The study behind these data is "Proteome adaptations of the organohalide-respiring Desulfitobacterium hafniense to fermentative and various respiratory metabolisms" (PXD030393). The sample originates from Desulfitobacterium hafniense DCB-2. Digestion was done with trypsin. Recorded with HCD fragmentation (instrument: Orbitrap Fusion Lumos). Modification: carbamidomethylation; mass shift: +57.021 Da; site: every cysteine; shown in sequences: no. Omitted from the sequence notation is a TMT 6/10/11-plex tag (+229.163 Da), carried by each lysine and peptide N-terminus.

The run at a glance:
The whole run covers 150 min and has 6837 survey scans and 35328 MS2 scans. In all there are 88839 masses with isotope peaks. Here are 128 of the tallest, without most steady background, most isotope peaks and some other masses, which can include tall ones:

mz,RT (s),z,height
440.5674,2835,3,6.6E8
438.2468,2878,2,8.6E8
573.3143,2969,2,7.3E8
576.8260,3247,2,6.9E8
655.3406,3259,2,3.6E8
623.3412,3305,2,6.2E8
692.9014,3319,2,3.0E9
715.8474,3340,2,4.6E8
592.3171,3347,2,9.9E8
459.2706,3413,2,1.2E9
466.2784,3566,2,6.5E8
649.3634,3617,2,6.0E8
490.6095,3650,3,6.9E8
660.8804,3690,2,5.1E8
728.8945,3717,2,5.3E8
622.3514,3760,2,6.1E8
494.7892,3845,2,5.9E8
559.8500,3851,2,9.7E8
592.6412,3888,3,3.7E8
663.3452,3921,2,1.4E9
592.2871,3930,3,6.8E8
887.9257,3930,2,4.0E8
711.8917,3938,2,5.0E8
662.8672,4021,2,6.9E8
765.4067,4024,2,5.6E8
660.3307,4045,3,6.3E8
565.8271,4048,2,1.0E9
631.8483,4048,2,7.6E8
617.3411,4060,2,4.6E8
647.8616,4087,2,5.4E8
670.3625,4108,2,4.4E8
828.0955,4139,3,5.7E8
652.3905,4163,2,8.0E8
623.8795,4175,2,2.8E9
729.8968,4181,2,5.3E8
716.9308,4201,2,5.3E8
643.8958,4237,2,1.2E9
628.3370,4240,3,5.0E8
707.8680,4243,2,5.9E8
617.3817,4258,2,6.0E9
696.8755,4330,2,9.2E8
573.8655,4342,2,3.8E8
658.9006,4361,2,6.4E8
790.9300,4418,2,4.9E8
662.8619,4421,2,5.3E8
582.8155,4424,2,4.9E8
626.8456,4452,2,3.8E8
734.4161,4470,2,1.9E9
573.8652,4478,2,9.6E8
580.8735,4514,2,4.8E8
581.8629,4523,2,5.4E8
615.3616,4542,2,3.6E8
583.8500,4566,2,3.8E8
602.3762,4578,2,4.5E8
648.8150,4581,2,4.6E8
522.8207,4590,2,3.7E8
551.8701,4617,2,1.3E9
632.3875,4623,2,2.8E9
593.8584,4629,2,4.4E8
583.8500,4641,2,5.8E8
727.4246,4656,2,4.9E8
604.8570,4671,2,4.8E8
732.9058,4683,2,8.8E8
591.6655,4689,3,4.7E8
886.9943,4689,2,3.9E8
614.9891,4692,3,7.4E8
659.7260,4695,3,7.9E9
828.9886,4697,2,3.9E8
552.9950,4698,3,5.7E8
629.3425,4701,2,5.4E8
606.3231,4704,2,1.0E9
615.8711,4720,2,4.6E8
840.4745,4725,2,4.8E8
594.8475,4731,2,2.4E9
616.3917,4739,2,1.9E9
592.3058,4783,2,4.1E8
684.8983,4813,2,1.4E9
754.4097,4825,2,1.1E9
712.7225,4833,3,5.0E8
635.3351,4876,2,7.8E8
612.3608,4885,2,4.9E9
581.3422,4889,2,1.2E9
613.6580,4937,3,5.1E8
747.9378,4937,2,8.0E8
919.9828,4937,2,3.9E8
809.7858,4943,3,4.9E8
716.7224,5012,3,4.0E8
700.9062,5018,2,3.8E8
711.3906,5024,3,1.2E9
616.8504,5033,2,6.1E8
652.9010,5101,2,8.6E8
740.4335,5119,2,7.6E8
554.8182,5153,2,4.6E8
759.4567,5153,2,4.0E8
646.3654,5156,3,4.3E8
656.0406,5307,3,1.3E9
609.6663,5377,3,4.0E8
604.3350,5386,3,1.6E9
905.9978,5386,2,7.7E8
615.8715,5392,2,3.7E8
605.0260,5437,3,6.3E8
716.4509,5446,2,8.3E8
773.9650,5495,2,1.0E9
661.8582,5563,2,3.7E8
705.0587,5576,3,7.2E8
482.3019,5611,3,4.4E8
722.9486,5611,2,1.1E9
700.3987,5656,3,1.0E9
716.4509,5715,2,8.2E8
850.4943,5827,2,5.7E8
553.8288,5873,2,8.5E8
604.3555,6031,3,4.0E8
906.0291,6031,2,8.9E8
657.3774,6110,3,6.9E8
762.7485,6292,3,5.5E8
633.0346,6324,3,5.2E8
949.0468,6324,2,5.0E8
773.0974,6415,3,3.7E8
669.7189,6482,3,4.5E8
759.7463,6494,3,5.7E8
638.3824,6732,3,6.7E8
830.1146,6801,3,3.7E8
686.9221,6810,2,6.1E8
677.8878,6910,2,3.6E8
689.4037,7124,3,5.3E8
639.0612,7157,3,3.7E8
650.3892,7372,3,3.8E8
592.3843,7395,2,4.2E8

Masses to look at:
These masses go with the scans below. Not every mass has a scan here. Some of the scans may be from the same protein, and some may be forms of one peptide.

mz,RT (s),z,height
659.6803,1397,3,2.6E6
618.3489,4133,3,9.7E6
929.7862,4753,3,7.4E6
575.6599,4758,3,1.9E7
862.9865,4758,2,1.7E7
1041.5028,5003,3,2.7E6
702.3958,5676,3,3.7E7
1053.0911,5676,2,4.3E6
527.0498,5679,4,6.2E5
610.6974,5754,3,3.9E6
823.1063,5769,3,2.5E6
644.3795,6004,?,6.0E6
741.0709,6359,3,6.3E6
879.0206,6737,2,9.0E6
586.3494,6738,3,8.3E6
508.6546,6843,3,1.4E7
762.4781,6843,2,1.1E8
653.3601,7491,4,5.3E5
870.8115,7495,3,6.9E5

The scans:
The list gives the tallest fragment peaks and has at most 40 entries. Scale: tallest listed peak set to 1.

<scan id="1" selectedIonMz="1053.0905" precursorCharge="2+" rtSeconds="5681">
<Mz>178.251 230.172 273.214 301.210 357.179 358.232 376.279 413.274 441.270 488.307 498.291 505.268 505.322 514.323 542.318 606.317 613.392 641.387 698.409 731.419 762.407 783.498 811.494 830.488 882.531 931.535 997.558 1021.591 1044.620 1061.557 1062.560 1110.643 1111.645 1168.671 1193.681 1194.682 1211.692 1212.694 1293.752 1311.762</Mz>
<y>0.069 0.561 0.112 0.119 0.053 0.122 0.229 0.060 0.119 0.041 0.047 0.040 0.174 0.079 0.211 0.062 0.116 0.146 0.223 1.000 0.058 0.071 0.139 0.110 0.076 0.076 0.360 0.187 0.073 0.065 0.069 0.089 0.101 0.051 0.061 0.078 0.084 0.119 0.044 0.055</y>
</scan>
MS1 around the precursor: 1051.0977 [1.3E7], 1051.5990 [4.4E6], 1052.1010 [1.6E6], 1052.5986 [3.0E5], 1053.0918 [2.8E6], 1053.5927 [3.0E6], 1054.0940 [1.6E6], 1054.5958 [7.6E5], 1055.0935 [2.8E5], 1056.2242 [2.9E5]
Likeliest peptide: AGM[+15.9949]TVGLADITVPEEK - very strong, 99%
Protein: DNA-directed RNA polymerase subunit beta' (rpoC, Q250N9)
Fragment annotation: y4 = 731.419, tag ion = 230.172, b9-CH4SO = 997.558, y1 = 376.279, b6-CH4SO = 698.409, b4-CH4SO = 542.318, y2 = 505.322, b5-CH4SO = 641.387, b7-CH4SO = 811.494, b2 = 358.232, b3-CH4SO = 441.270, b1 = 301.210, b11-CH4SO 13C = 1212.694, a1 = 273.214, y5 = 830.488, b10-CH4SO 13C = 1111.645, b10-CH4SO = 1110.643, b11-CH4SO = 1211.692, b8-CH4SO = 882.531, y6 = 931.535, y7 = 1044.620, b9 13C = 1062.560, b9 = 1061.557, b4 = 606.317, b6 = 762.407, int GLAD = 357.179, b3 = 505.268

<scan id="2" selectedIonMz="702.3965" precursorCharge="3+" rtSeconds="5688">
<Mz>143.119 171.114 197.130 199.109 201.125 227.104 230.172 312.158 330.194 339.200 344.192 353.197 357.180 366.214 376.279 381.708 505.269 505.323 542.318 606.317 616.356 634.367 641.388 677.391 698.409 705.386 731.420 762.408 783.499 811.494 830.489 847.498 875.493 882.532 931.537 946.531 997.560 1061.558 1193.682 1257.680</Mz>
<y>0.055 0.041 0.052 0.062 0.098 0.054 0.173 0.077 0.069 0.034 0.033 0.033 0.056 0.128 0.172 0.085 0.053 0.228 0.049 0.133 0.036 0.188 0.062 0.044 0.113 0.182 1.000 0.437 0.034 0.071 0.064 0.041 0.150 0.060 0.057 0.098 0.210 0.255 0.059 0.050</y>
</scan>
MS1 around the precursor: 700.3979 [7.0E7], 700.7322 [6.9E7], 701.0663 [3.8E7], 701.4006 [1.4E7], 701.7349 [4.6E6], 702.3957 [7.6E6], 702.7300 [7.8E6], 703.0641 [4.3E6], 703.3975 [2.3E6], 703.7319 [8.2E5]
Same neutral mass as scan 1, in a different charge state and at about the same time. Recurring here: that scan's b4, b6, b9, y1, y2, y4, y5 and y6.
Likeliest peptide: AGM[+15.9949]TVGLADITVPEEK - very strong, 99%
Protein: DNA-directed RNA polymerase subunit beta' (rpoC, Q250N9)
Fragment annotation: y4 = 731.420, b6 = 762.408, b9 = 1061.558, y2 = 505.323, b9-CH4SO = 997.560, y3 = 634.367, b5 = 705.386, tag ion = 230.172, y1 = 376.279, b7 = 875.493, b4 = 606.317, y4++ = 366.214, b6-CH4SO = 698.409, int TV = 201.125, b8 = 946.531, b7-CH4SO = 811.494, y5 = 830.489, int PE-CO = 199.109, b5-CH4SO = 641.388, b8-CH4SO = 882.532, y6 = 931.537, int GLAD = 357.180, int GL-CO = 143.119, int PE = 227.104, b3 = 505.269, int VP = 197.130, b11-H2O = 1257.680, b4-CH4SO = 542.318, a5 = 677.391, int GL = 171.114, a7 = 847.498, y3-H2O = 616.356

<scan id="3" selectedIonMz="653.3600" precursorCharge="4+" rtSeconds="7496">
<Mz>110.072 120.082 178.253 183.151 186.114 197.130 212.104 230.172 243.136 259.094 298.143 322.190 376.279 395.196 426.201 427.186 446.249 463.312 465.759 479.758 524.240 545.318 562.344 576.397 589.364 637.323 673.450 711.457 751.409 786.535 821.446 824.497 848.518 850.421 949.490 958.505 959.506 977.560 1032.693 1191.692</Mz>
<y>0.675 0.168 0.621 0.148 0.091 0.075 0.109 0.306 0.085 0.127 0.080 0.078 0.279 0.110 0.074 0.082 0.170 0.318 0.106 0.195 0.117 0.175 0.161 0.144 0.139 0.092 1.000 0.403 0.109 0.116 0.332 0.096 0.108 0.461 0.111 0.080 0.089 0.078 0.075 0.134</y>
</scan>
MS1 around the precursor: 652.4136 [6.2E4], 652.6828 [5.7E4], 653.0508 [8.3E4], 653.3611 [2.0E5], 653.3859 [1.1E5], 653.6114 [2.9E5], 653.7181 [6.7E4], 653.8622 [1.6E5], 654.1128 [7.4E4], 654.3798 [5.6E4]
Likeliest peptide: SEVW[+3.9949]DVLEEVITEHPVLLNR - weak, 40%
Protein: DNA-directed RNA polymerase subunit beta' (rpoC, Q250N9), if the peptide is right
Fragment annotation: H immonium = 110.072, b5 = 850.421, y6 = 711.457, tag ion = 230.172, b3 = 545.318, b2 = 446.249, y10 = 1191.692, b6 = 949.490, y7 = 848.518, y8 = 977.560

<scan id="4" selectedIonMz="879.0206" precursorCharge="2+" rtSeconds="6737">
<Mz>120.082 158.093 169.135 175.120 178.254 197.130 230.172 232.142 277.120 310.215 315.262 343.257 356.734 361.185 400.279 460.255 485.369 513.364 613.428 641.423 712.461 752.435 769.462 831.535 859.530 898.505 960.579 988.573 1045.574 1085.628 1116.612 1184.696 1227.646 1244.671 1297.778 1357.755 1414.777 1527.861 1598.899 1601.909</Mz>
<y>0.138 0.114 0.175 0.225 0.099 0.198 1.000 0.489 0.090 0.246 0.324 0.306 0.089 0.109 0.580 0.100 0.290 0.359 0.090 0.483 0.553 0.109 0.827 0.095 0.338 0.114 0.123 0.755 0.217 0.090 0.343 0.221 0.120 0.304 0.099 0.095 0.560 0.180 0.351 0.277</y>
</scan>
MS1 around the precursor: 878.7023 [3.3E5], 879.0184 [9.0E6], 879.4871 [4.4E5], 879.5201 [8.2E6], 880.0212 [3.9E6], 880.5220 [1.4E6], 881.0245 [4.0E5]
Likeliest peptide: LGIQAFEPVLVEGR - very strong, 99%
Protein: DNA-directed RNA polymerase subunit beta' (rpoC, Q250N9)
Fragment annotation: tag ion = 230.172, y7 = 769.462, b7 = 988.573, b2 = 400.279, y13 = 1414.777, b5 = 712.461, y2 = 232.142, b4 = 641.423, b3 = 513.364, y10 = 1116.612, b6 = 859.530, a1 = 315.262, b1 = 343.257, y11 = 1244.671, a3 = 485.369, int PVL = 310.215, y1 = 175.120, b9 = 1184.696, y9 = 1045.574, int PV = 197.130, int PV-CO = 169.135, F immonium = 120.082, a7 = 960.579, y11-NH3 = 1227.646, y1-NH3 = 158.093, y8 = 898.505, y3 = 361.185, y7-NH3 = 752.435, y4 = 460.255, b10 = 1297.778, a6 = 831.535, y12 = 1357.755, a4 = 613.428, int FE = 277.120, b8 = 1085.628

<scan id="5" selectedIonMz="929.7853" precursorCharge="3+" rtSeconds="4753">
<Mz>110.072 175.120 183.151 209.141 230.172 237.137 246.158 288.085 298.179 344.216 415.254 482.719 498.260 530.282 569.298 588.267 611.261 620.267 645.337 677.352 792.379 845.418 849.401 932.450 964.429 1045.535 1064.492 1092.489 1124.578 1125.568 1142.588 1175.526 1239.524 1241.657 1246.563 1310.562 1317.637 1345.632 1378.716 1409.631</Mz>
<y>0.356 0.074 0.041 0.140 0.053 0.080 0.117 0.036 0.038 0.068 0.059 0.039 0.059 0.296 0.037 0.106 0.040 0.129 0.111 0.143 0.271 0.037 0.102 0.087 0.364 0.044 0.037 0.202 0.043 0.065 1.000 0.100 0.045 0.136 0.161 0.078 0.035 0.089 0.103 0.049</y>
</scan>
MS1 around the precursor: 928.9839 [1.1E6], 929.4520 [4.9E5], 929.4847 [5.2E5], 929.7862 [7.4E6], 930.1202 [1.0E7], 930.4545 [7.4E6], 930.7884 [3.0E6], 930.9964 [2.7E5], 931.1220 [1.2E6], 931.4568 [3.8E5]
Likeliest peptide: NADFDGDQM[+15.9949]AVHVPLSAEAQAEAR - very strong, 99%
Protein: DNA-directed RNA polymerase subunit beta' (rpoC, Q250N9)
Fragment annotation: y11 = 1142.588, b7 = 964.429, H immonium = 110.072, b3 = 530.282, b5 = 792.379, b8 = 1092.489, b10-CH4SO = 1246.563, b4 = 677.352, int VH-CO = 209.141, y12 = 1241.657, y2 = 246.158, y6 = 645.337, y13 = 1378.716, b6 = 849.401, b9-CH4SO = 1175.526, b11-CH4SO = 1345.632, y9 = 932.450, int VH = 237.137, b10 = 1310.562, y1 = 175.120, b1 = 344.216, y11-NH3 = 1125.568, int PLSAE = 498.260, b2 = 415.254, tag ion = 230.172, b11 = 1409.631, b9 = 1239.524, y10 = 1045.535, y11-H2O = 1124.578, int PLS = 298.179, y8 = 845.418, a8 = 1064.492, int PLSAEA = 569.298, int DGD = 288.085

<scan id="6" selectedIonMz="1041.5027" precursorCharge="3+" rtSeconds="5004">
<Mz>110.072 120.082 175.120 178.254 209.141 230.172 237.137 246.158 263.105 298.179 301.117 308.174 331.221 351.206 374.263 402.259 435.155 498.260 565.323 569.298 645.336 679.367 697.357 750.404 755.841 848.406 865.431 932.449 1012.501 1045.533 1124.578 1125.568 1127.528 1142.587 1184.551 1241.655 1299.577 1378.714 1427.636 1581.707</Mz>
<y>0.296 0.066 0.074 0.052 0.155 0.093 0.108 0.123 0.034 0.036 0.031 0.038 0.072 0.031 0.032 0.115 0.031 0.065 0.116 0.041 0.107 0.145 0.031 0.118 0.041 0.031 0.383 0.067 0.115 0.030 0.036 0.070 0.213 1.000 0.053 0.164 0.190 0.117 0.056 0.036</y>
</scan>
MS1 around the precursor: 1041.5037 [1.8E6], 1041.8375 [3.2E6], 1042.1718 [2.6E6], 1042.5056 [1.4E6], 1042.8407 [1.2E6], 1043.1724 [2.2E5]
Compared with scan 5, the neutral mass is about 335.15 Da heavier. Recurring here: scan 5's y1, y2, y6, y9, y10, y11, y12 and y13. Shifted by that mass: scan 5's b1 to 679.367 (b4 here), b2 to 750.404 (b5 here), b3 to 865.431 (b6 here), b4 to 1012.501 (b7 here), b5 to 1127.528 (b8 here).
Likeliest peptide: TAYNADFDGDQM[+15.9949]AVHVPLSAEAQAEAR - very strong, 98%
Protein: DNA-directed RNA polymerase subunit beta' (rpoC, Q250N9)
Fragment annotation: y11 = 1142.587, b6 = 865.431, H immonium = 110.072, b8 = 1127.528, b10 = 1299.577, y12 = 1241.655, int VH-CO = 209.141, b4 = 679.367, y2 = 246.158, b5 = 750.404, y13 = 1378.714, b3 = 565.323, b2 = 402.259, b7 = 1012.501, int VH = 237.137, y6 = 645.336, tag ion = 230.172, y1 = 175.120, b1 = 331.221, y11-NH3 = 1125.568, y9 = 932.449, F immonium = 120.082, int PLSAE = 498.260, b11 = 1427.636, b9 = 1184.551, int PLSAEA = 569.298, int AVH = 308.174, b13-CH4SO = 1581.707, y11-H2O = 1124.578, int PLS = 298.179, int DF = 263.105, a2 = 374.263, int NAD = 301.117, int DFDG = 435.155, b6-NH3 = 848.406, y10 = 1045.533

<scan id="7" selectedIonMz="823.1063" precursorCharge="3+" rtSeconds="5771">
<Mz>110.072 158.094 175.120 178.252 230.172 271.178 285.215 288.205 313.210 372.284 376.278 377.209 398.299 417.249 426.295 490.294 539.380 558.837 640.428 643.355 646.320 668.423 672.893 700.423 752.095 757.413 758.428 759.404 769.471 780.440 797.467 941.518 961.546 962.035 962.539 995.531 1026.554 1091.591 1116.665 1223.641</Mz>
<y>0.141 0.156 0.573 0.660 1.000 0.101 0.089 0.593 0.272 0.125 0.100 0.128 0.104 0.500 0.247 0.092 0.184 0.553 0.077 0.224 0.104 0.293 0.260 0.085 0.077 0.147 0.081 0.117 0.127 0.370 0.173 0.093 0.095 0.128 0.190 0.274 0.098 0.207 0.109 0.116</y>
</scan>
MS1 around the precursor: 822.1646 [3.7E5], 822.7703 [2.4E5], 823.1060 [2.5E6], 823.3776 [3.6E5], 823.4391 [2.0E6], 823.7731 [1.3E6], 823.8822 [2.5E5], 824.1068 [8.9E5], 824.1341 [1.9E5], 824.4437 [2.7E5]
Likeliest peptide: M[+15.9949]LLEEM[+15.9949]DLDKLNDELR - very strong, 99%
Protein: DNA-directed RNA polymerase subunit beta' (rpoC, Q250N9)
Fragment annotation: tag ion = 230.172, y2 = 288.205, y1 = 175.120, y7++ = 558.837, y3 = 417.249, b4-CH4SO = 668.423, y9++ = 672.893, b2-CH4SO = 426.295, b3-CH4SO = 539.380, b5-CH4SO = 797.467, y1-NH3 = 158.094, b1 = 377.209, y6 = 759.404, y7 = 1116.665, y5 = 646.320, y2-NH3 = 271.178, b2 = 490.294, int DKLN = 700.423

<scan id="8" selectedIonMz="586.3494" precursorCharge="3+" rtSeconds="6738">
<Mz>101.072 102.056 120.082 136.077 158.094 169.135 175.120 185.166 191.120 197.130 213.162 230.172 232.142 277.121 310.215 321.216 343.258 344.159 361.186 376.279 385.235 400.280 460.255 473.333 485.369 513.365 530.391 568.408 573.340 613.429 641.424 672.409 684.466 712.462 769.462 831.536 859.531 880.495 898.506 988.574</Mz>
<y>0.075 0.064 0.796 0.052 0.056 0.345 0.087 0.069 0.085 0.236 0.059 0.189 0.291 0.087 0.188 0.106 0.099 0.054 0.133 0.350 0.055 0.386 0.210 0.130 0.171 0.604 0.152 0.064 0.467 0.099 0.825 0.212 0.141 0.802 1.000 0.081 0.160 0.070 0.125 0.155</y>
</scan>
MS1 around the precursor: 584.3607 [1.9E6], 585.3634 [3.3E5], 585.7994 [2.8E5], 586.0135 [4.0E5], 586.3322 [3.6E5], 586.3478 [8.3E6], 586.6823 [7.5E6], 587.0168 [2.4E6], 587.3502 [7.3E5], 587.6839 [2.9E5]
Same neutral mass as scan 4, in a different charge state and at about the same time. Recurring here: scan 4's b6, b7, y1, y2, y3, y4, y7 and y8.
Likeliest peptide: LGIQAFEPVLVEGR - very strong, 99%
Protein: DNA-directed RNA polymerase subunit beta' (rpoC, Q250N9)
Fragment annotation: y7 = 769.462, b4 = 641.424, b5 = 712.462, F immonium = 120.082, b3 = 513.365, y5 = 573.340, b2 = 400.280, int PV-CO = 169.135, y2 = 232.142, int PV = 197.130, y6 = 672.409, y4 = 460.255, tag ion = 230.172, int PVL = 310.215, a3 = 485.369, b6 = 859.531, b7 = 988.574, a5 = 684.466, y3 = 361.186, y8 = 898.506, a4 = 613.429, b1 = 343.258, int FE = 277.121, y1 = 175.120, a6 = 831.536, Q immonium = 101.072, y8-H2O = 880.495, int VL-CO = 185.166, E immonium = 102.056, int VL = 213.162, y1-NH3 = 158.094, y7++ = 385.235, y3-NH3 = 344.159

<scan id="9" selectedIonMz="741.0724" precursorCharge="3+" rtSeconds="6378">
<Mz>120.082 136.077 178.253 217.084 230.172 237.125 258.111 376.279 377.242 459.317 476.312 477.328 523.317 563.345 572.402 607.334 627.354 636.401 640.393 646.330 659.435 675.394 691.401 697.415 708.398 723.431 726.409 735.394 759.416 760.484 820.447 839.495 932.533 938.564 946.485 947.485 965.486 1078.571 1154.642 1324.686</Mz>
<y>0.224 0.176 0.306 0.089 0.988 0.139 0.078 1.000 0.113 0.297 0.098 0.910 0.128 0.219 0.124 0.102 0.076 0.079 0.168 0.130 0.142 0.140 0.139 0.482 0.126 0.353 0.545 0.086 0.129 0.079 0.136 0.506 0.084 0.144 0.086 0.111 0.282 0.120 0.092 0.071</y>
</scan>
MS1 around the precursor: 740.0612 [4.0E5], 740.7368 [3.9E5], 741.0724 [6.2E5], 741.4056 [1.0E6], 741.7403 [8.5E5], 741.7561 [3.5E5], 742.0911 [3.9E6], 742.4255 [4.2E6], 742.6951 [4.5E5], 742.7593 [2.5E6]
Likeliest peptide: FVSYIVTDAGDTSLM[+15.9949]K - very strong, 99%
Protein: DNA-directed RNA polymerase subunit beta' (rpoC, Q250N9)
Fragment annotation: y1 = 376.279, tag ion = 230.172, b4 = 726.409, b5 = 839.495, y4 = 723.431, y2-CH4SO = 459.317, F immonium = 120.082, b3 = 563.345, Y immonium = 136.077, b6 = 938.564, y4-CH4SO = 659.435, y2 = 523.317, b4-H2O = 708.398, y3-CH4SO = 572.402, b1 = 377.242, b2 = 476.312, b8 = 1154.642, int TD = 217.084, p-NH3+++ = 735.394, y7-CH4SO = 932.533, y5-CH4SO = 760.484, y3 = 636.401

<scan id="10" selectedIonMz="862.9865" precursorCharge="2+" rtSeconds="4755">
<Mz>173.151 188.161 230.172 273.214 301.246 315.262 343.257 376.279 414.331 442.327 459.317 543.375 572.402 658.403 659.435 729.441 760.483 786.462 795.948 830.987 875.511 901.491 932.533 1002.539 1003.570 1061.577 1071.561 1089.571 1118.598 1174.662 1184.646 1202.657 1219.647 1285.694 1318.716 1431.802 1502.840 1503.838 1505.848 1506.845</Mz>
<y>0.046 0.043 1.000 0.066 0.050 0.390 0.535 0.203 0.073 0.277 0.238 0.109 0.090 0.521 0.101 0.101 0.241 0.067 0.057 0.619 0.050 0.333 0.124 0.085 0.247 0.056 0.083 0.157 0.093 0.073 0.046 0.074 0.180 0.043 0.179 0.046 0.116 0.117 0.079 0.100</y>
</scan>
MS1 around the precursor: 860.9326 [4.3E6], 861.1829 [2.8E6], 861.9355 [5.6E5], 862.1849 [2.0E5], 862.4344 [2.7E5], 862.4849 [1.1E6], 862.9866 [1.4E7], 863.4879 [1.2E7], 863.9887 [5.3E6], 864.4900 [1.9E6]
Relative to scan 9, the neutral mass is about 496.24 Da lighter. Shared peaks include that scan's y1. Shifted by that mass: scan 9's b5 to 343.257 (b1 here), b6 to 442.327 (b2 here), b8 to 658.403 (b4 here).
Likeliest peptide: IVTDAGDTSLM[+15.9949]K - very strong, 99%
Protein: DNA-directed RNA polymerase subunit beta' (rpoC, Q250N9)
Fragment annotation: tag ion = 230.172, p-CH4SO++ = 830.987, b1 = 343.257, b4 = 658.403, a1 = 315.262, b7 = 901.491, b2 = 442.327, y8-CH4SO = 1003.570, y5-CH4SO = 760.483, y2-CH4SO = 459.317, y1 = 376.279, y10-CH4SO = 1219.647, y11-CH4SO = 1318.716, b9 = 1089.571, y7-CH4SO = 932.533, b3 = 543.375, y4-CH4SO = 659.435, b5 = 729.441, y9-CH4SO = 1118.598, y3-CH4SO = 572.402, b8 = 1002.539, b9-H2O = 1071.561, b10 = 1202.657, a10 = 1174.662, a2 = 414.331, b6 = 786.462, a9 = 1061.577, y6-CH4SO = 875.511, b10-H2O = 1184.646, b11-CH4SO = 1285.694

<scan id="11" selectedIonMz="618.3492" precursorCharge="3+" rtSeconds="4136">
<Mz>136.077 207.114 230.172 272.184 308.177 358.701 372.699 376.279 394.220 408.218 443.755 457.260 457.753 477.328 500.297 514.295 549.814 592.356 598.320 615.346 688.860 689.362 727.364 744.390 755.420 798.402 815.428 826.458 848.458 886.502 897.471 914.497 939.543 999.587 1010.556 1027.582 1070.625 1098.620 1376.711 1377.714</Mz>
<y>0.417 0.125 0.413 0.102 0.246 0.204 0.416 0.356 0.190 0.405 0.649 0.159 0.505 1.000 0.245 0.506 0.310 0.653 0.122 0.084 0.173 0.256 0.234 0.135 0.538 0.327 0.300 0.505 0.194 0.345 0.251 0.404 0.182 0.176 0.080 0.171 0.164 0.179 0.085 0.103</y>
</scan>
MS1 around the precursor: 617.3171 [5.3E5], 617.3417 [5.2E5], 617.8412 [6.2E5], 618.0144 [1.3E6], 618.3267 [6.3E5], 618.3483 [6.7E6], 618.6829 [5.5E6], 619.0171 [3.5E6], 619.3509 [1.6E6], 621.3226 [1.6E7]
Likeliest peptide: NRDEAVLAYDTK - very strong, 99%
Protein: DNA-directed RNA polymerase subunit beta' (rpoC, Q250N9)
Fragment annotation: y2 = 477.328, y3 = 592.356, y4 = 755.420, b7++ = 514.295, b6++ = 457.753, y5 = 826.458, Y immonium = 136.077, b4++ = 372.699, tag ion = 230.172, b5++ = 408.218, b6 = 914.497, y1 = 376.279, a6 = 886.502, b5-NH3 = 798.402, b8++ = 549.814, b5 = 815.428, b10++ 13C = 689.362, b6-NH3 = 897.471, b3++ = 308.177, b4-NH3 = 727.364, y6 = 939.543, b8 = 1098.620, a7 = 999.587, b10++ = 688.860, b7 = 1027.582, a8 = 1070.625, b4 = 744.390, b3-NH3 = 598.320, b10 13C = 1377.714, b10 = 1376.711, b3 = 615.346, b7-NH3 = 1010.556

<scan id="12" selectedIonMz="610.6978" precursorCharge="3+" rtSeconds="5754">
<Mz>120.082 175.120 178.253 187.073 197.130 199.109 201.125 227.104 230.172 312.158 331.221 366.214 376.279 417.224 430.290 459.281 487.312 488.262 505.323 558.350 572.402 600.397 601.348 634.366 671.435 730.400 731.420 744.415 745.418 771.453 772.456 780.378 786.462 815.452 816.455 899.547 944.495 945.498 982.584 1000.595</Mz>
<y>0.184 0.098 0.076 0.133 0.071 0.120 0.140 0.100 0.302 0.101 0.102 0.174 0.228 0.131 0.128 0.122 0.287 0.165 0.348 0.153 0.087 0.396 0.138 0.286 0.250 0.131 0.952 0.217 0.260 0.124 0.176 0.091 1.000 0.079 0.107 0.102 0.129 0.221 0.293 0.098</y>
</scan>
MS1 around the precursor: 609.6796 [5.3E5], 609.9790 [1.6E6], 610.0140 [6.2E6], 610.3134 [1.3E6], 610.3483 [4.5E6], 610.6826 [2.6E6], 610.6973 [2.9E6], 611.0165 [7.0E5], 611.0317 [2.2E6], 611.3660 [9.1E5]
Compared with scan 1, this peptide measures about 275.09 Da lighter. The peaks in common include scan 1's y1, y2 and y4. Moved by the same mass: that scan's b4 to 331.221 (b1 here), b6 to 487.312 (b3 here), b9 to 786.462 (b6 here).
Likeliest peptide: TVGLADITVPEEK - very strong, 99%
Protein: DNA-directed RNA polymerase subunit beta' (rpoC, Q250N9)
Fragment annotation: b6 = 786.462, y4 = 731.420, b4 = 600.397, y2 = 505.323, tag ion = 230.172, b8-H2O = 982.584, b3 = 487.312, y3 = 634.366, b5 = 671.435, y1 = 376.279, y4++ = 366.214, int TV = 201.125, int AD = 187.073, b2 = 430.290, int PE-CO = 199.109, b7 = 899.547, b1 = 331.221, int PE = 227.104, b8 = 1000.595, a4 = 572.402, int VP = 197.130

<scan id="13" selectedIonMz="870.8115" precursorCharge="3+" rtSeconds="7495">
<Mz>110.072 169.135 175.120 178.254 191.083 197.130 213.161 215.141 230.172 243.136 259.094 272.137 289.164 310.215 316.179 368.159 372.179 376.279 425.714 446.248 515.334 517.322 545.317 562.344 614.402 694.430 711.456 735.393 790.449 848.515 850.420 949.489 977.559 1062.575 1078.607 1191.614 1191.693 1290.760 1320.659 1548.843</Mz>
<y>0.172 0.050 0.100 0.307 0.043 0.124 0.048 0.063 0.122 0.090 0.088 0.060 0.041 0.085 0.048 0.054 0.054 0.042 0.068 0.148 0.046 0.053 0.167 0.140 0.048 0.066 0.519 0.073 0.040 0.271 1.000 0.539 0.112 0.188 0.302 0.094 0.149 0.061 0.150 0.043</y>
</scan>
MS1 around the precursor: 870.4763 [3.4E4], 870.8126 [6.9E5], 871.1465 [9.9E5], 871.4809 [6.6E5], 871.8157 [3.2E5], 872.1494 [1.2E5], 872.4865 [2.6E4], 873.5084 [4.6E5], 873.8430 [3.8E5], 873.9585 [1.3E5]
Likeliest peptide: SEVW[+3.9949]DVLEEVITEHPVLLNR - strong, 90%
Protein: DNA-directed RNA polymerase subunit beta' (rpoC, Q250N9)
Fragment annotation: b5 = 850.420, b6 = 949.489, y6 = 711.456, y9 = 1078.607, y7 = 848.515, b7 = 1062.575, H immonium = 110.072, b3 = 545.317, b9 = 1320.659, y10 = 1191.693, b2 = 446.248, int PV = 197.130, tag ion = 230.172, y8 = 977.559, y1 = 175.120, b8 = 1191.614, int LE = 243.136, int EE = 259.094, int PVL = 310.215, b4 = 735.393, y6-NH3 = 694.430, int IT = 215.141, y11 = 1290.760, y2-NH3 = 272.137, int LEE = 372.179, int TEH = 368.159, a3 = 517.322, int PV-CO = 169.135, y5 = 614.402, int VL = 213.161, y4 = 515.334, y13 = 1548.843, y2 = 289.164

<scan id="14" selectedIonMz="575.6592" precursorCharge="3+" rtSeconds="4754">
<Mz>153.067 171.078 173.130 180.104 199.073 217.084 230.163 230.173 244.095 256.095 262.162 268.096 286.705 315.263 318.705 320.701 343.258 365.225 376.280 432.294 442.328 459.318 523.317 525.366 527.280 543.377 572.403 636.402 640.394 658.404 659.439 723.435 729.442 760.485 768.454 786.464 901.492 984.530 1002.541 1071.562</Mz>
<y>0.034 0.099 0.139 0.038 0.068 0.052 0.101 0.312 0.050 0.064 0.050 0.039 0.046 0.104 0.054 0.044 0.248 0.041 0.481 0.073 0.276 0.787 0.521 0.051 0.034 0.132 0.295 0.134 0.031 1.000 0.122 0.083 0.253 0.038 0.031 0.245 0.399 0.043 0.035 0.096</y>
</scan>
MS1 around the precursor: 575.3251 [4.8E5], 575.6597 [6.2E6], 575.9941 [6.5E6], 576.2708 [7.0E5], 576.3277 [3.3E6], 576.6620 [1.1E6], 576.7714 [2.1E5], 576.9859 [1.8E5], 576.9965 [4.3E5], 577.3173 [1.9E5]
The same neutral mass as scan 10, in a different charge state and at about the same time. Shared peaks include that scan's b2, b3, b4, b5, b6, b7, b8 and y1.
Likeliest peptide: IVTDAGDTSLM[+15.9949]K - very strong, 99%
Protein: DNA-directed RNA polymerase subunit beta' (rpoC, Q250N9)
Fragment annotation: b4 = 658.404, y2-CH4SO = 459.318, y2 = 523.317, y1 = 376.280, b7 = 901.492, tag ion = 230.173, y3-CH4SO = 572.403, b2 = 442.328, b5 = 729.442, b1 = 343.258, b6 = 786.464, y3 = 636.402, b3 = 543.377, y4-CH4SO = 659.439, a1 = 315.263, y2-CH4SO++ = 230.163, b9-H2O = 1071.562, y4 = 723.435, int TD-H2O = 199.073, y3++ = 318.705, int TD = 217.084, b3-H2O = 525.366, int DAG = 244.095, y2++ = 262.162, y3-CH4SO++ = 286.705, b8-H2O = 984.530, y5-CH4SO = 760.485, b8 = 1002.541, b6-H2O = 768.454, b4-H2O = 640.394

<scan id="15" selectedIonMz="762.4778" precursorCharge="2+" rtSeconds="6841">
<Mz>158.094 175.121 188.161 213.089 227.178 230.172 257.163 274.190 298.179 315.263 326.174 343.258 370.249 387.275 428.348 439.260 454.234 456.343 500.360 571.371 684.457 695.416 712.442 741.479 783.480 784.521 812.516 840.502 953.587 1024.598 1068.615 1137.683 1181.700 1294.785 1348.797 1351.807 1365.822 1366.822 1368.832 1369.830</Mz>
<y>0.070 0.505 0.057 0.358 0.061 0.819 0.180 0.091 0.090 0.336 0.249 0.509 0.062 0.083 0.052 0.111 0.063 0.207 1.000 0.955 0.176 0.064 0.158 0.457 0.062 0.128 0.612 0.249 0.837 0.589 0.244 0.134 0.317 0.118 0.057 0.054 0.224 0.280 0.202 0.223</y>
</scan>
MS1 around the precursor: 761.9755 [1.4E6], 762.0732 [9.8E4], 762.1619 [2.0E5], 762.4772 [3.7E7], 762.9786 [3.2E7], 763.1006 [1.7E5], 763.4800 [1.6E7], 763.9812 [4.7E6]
Likeliest peptide: LLDLGAPDIIVR - very strong, 99%
Protein: DNA-directed RNA polymerase subunit beta' (rpoC, Q250N9)
Fragment annotation: y4 = 500.360, b3 = 571.371, y9 = 953.587, tag ion = 230.172, b6 = 812.516, b8 = 1024.598, b1 = 343.258, y1 = 175.121, b5 = 741.479, int PD = 213.089, a1 = 315.263, y11 = 1181.700, int PDI = 326.174, y8 = 840.502, y10 = 1068.615, b2 = 456.343, y2-NH3 = 257.163, b4 = 684.457, y6 = 712.442, b9 = 1137.683, a6 = 784.521, int PDII = 439.260, y2 = 274.190, y3 = 387.275, y1-NH3 = 158.094, y6-NH3 = 695.416, y3-NH3 = 370.249, y7 = 783.480, int II = 227.178, a2 = 428.348

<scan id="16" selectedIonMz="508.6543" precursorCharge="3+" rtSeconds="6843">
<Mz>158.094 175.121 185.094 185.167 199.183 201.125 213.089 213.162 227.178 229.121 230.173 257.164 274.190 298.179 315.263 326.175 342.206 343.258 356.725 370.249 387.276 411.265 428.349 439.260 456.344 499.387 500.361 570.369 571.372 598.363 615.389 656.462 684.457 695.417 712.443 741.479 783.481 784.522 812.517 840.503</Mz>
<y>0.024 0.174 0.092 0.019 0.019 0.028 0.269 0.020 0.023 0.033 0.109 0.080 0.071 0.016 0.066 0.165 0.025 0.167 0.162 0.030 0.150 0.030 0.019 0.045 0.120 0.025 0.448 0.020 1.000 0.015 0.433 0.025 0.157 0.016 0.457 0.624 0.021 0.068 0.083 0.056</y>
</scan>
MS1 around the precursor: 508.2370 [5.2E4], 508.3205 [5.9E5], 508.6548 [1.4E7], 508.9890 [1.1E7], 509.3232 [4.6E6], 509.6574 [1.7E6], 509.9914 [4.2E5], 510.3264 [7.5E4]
Same neutral mass as scan 15, in a different charge state and at about the same time. Recurring here: scan 15's b6, y1, y2, y3, y4, y6, y7 and y8.
Likeliest peptide: LLDLGAPDIIVR - very strong, 99%
Protein: DNA-directed RNA polymerase subunit beta' (rpoC, Q250N9)
Fragment annotation: b3 = 571.372, b5 = 741.479, y6 = 712.443, y4 = 500.361, y5 = 615.389, int PD = 213.089, y1 = 175.121, b1 = 343.258, int PDI = 326.175, y6++ = 356.725, b4 = 684.457, y3 = 387.276, b2 = 456.344, tag ion = 230.173, int PD-CO = 185.094, b6 = 812.517, y2-NH3 = 257.164, y2 = 274.190, a6 = 784.522, a1 = 315.263, y8 = 840.503, int PDII = 439.260, int LD = 229.121, y3-NH3 = 370.249, int LD-CO = 201.125, int LDL = 342.206, a4 = 656.462, y1-NH3 = 158.094, int II = 227.178, y7 = 783.481, int IV = 213.162, a2 = 428.349, int IV-CO = 185.167, int II-CO = 199.183, y6-NH3 = 695.417, y5-NH3 = 598.363

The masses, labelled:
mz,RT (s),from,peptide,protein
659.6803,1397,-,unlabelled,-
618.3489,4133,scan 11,NRDEAVLAYDTK,rpoC
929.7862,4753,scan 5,NADFDGDQM[+15.9949]AVHVPLSAEAQAEAR,rpoC
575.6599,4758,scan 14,IVTDAGDTSLM[+15.9949]K,rpoC
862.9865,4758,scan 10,IVTDAGDTSLM[+15.9949]K,rpoC
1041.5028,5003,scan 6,TAYNADFDGDQM[+15.9949]AVHVPLSAEAQAEAR,rpoC
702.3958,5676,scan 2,AGM[+15.9949]TVGLADITVPEEK,rpoC
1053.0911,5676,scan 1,AGM[+15.9949]TVGLADITVPEEK,rpoC
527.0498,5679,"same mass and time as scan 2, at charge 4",AGM[+15.9949]TVGLADITVPEEK,rpoC
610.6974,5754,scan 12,TVGLADITVPEEK,rpoC
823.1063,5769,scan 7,M[+15.9949]LLEEM[+15.9949]DLDKLNDELR,rpoC
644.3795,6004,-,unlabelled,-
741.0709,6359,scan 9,FVSYIVTDAGDTSLM[+15.9949]K,rpoC
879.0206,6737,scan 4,LGIQAFEPVLVEGR,rpoC
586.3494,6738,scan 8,LGIQAFEPVLVEGR,rpoC
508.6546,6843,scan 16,LLDLGAPDIIVR,rpoC
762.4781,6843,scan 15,LLDLGAPDIIVR,rpoC
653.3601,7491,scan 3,SEVW[+3.9949]DVLEEVITEHPVLLNR (only a guess),"rpoC, if the peptide is right"
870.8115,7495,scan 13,SEVW[+3.9949]DVLEEVITEHPVLLNR,rpoC

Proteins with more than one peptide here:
- Scans 1, 2, 4, 5, 6, 7, 8, 9, 10, 11, 12, 13, 14, 15 and 16: 11 peptides of DNA-directed RNA polymerase subunit beta' (rpoC, Q250N9). These scans cover residues 137-152, 183-198, 277-288, 401-420, 427-440, 450-476, 524-535 and 616-631 of its 1161 residues. Scan 3 may belong here too.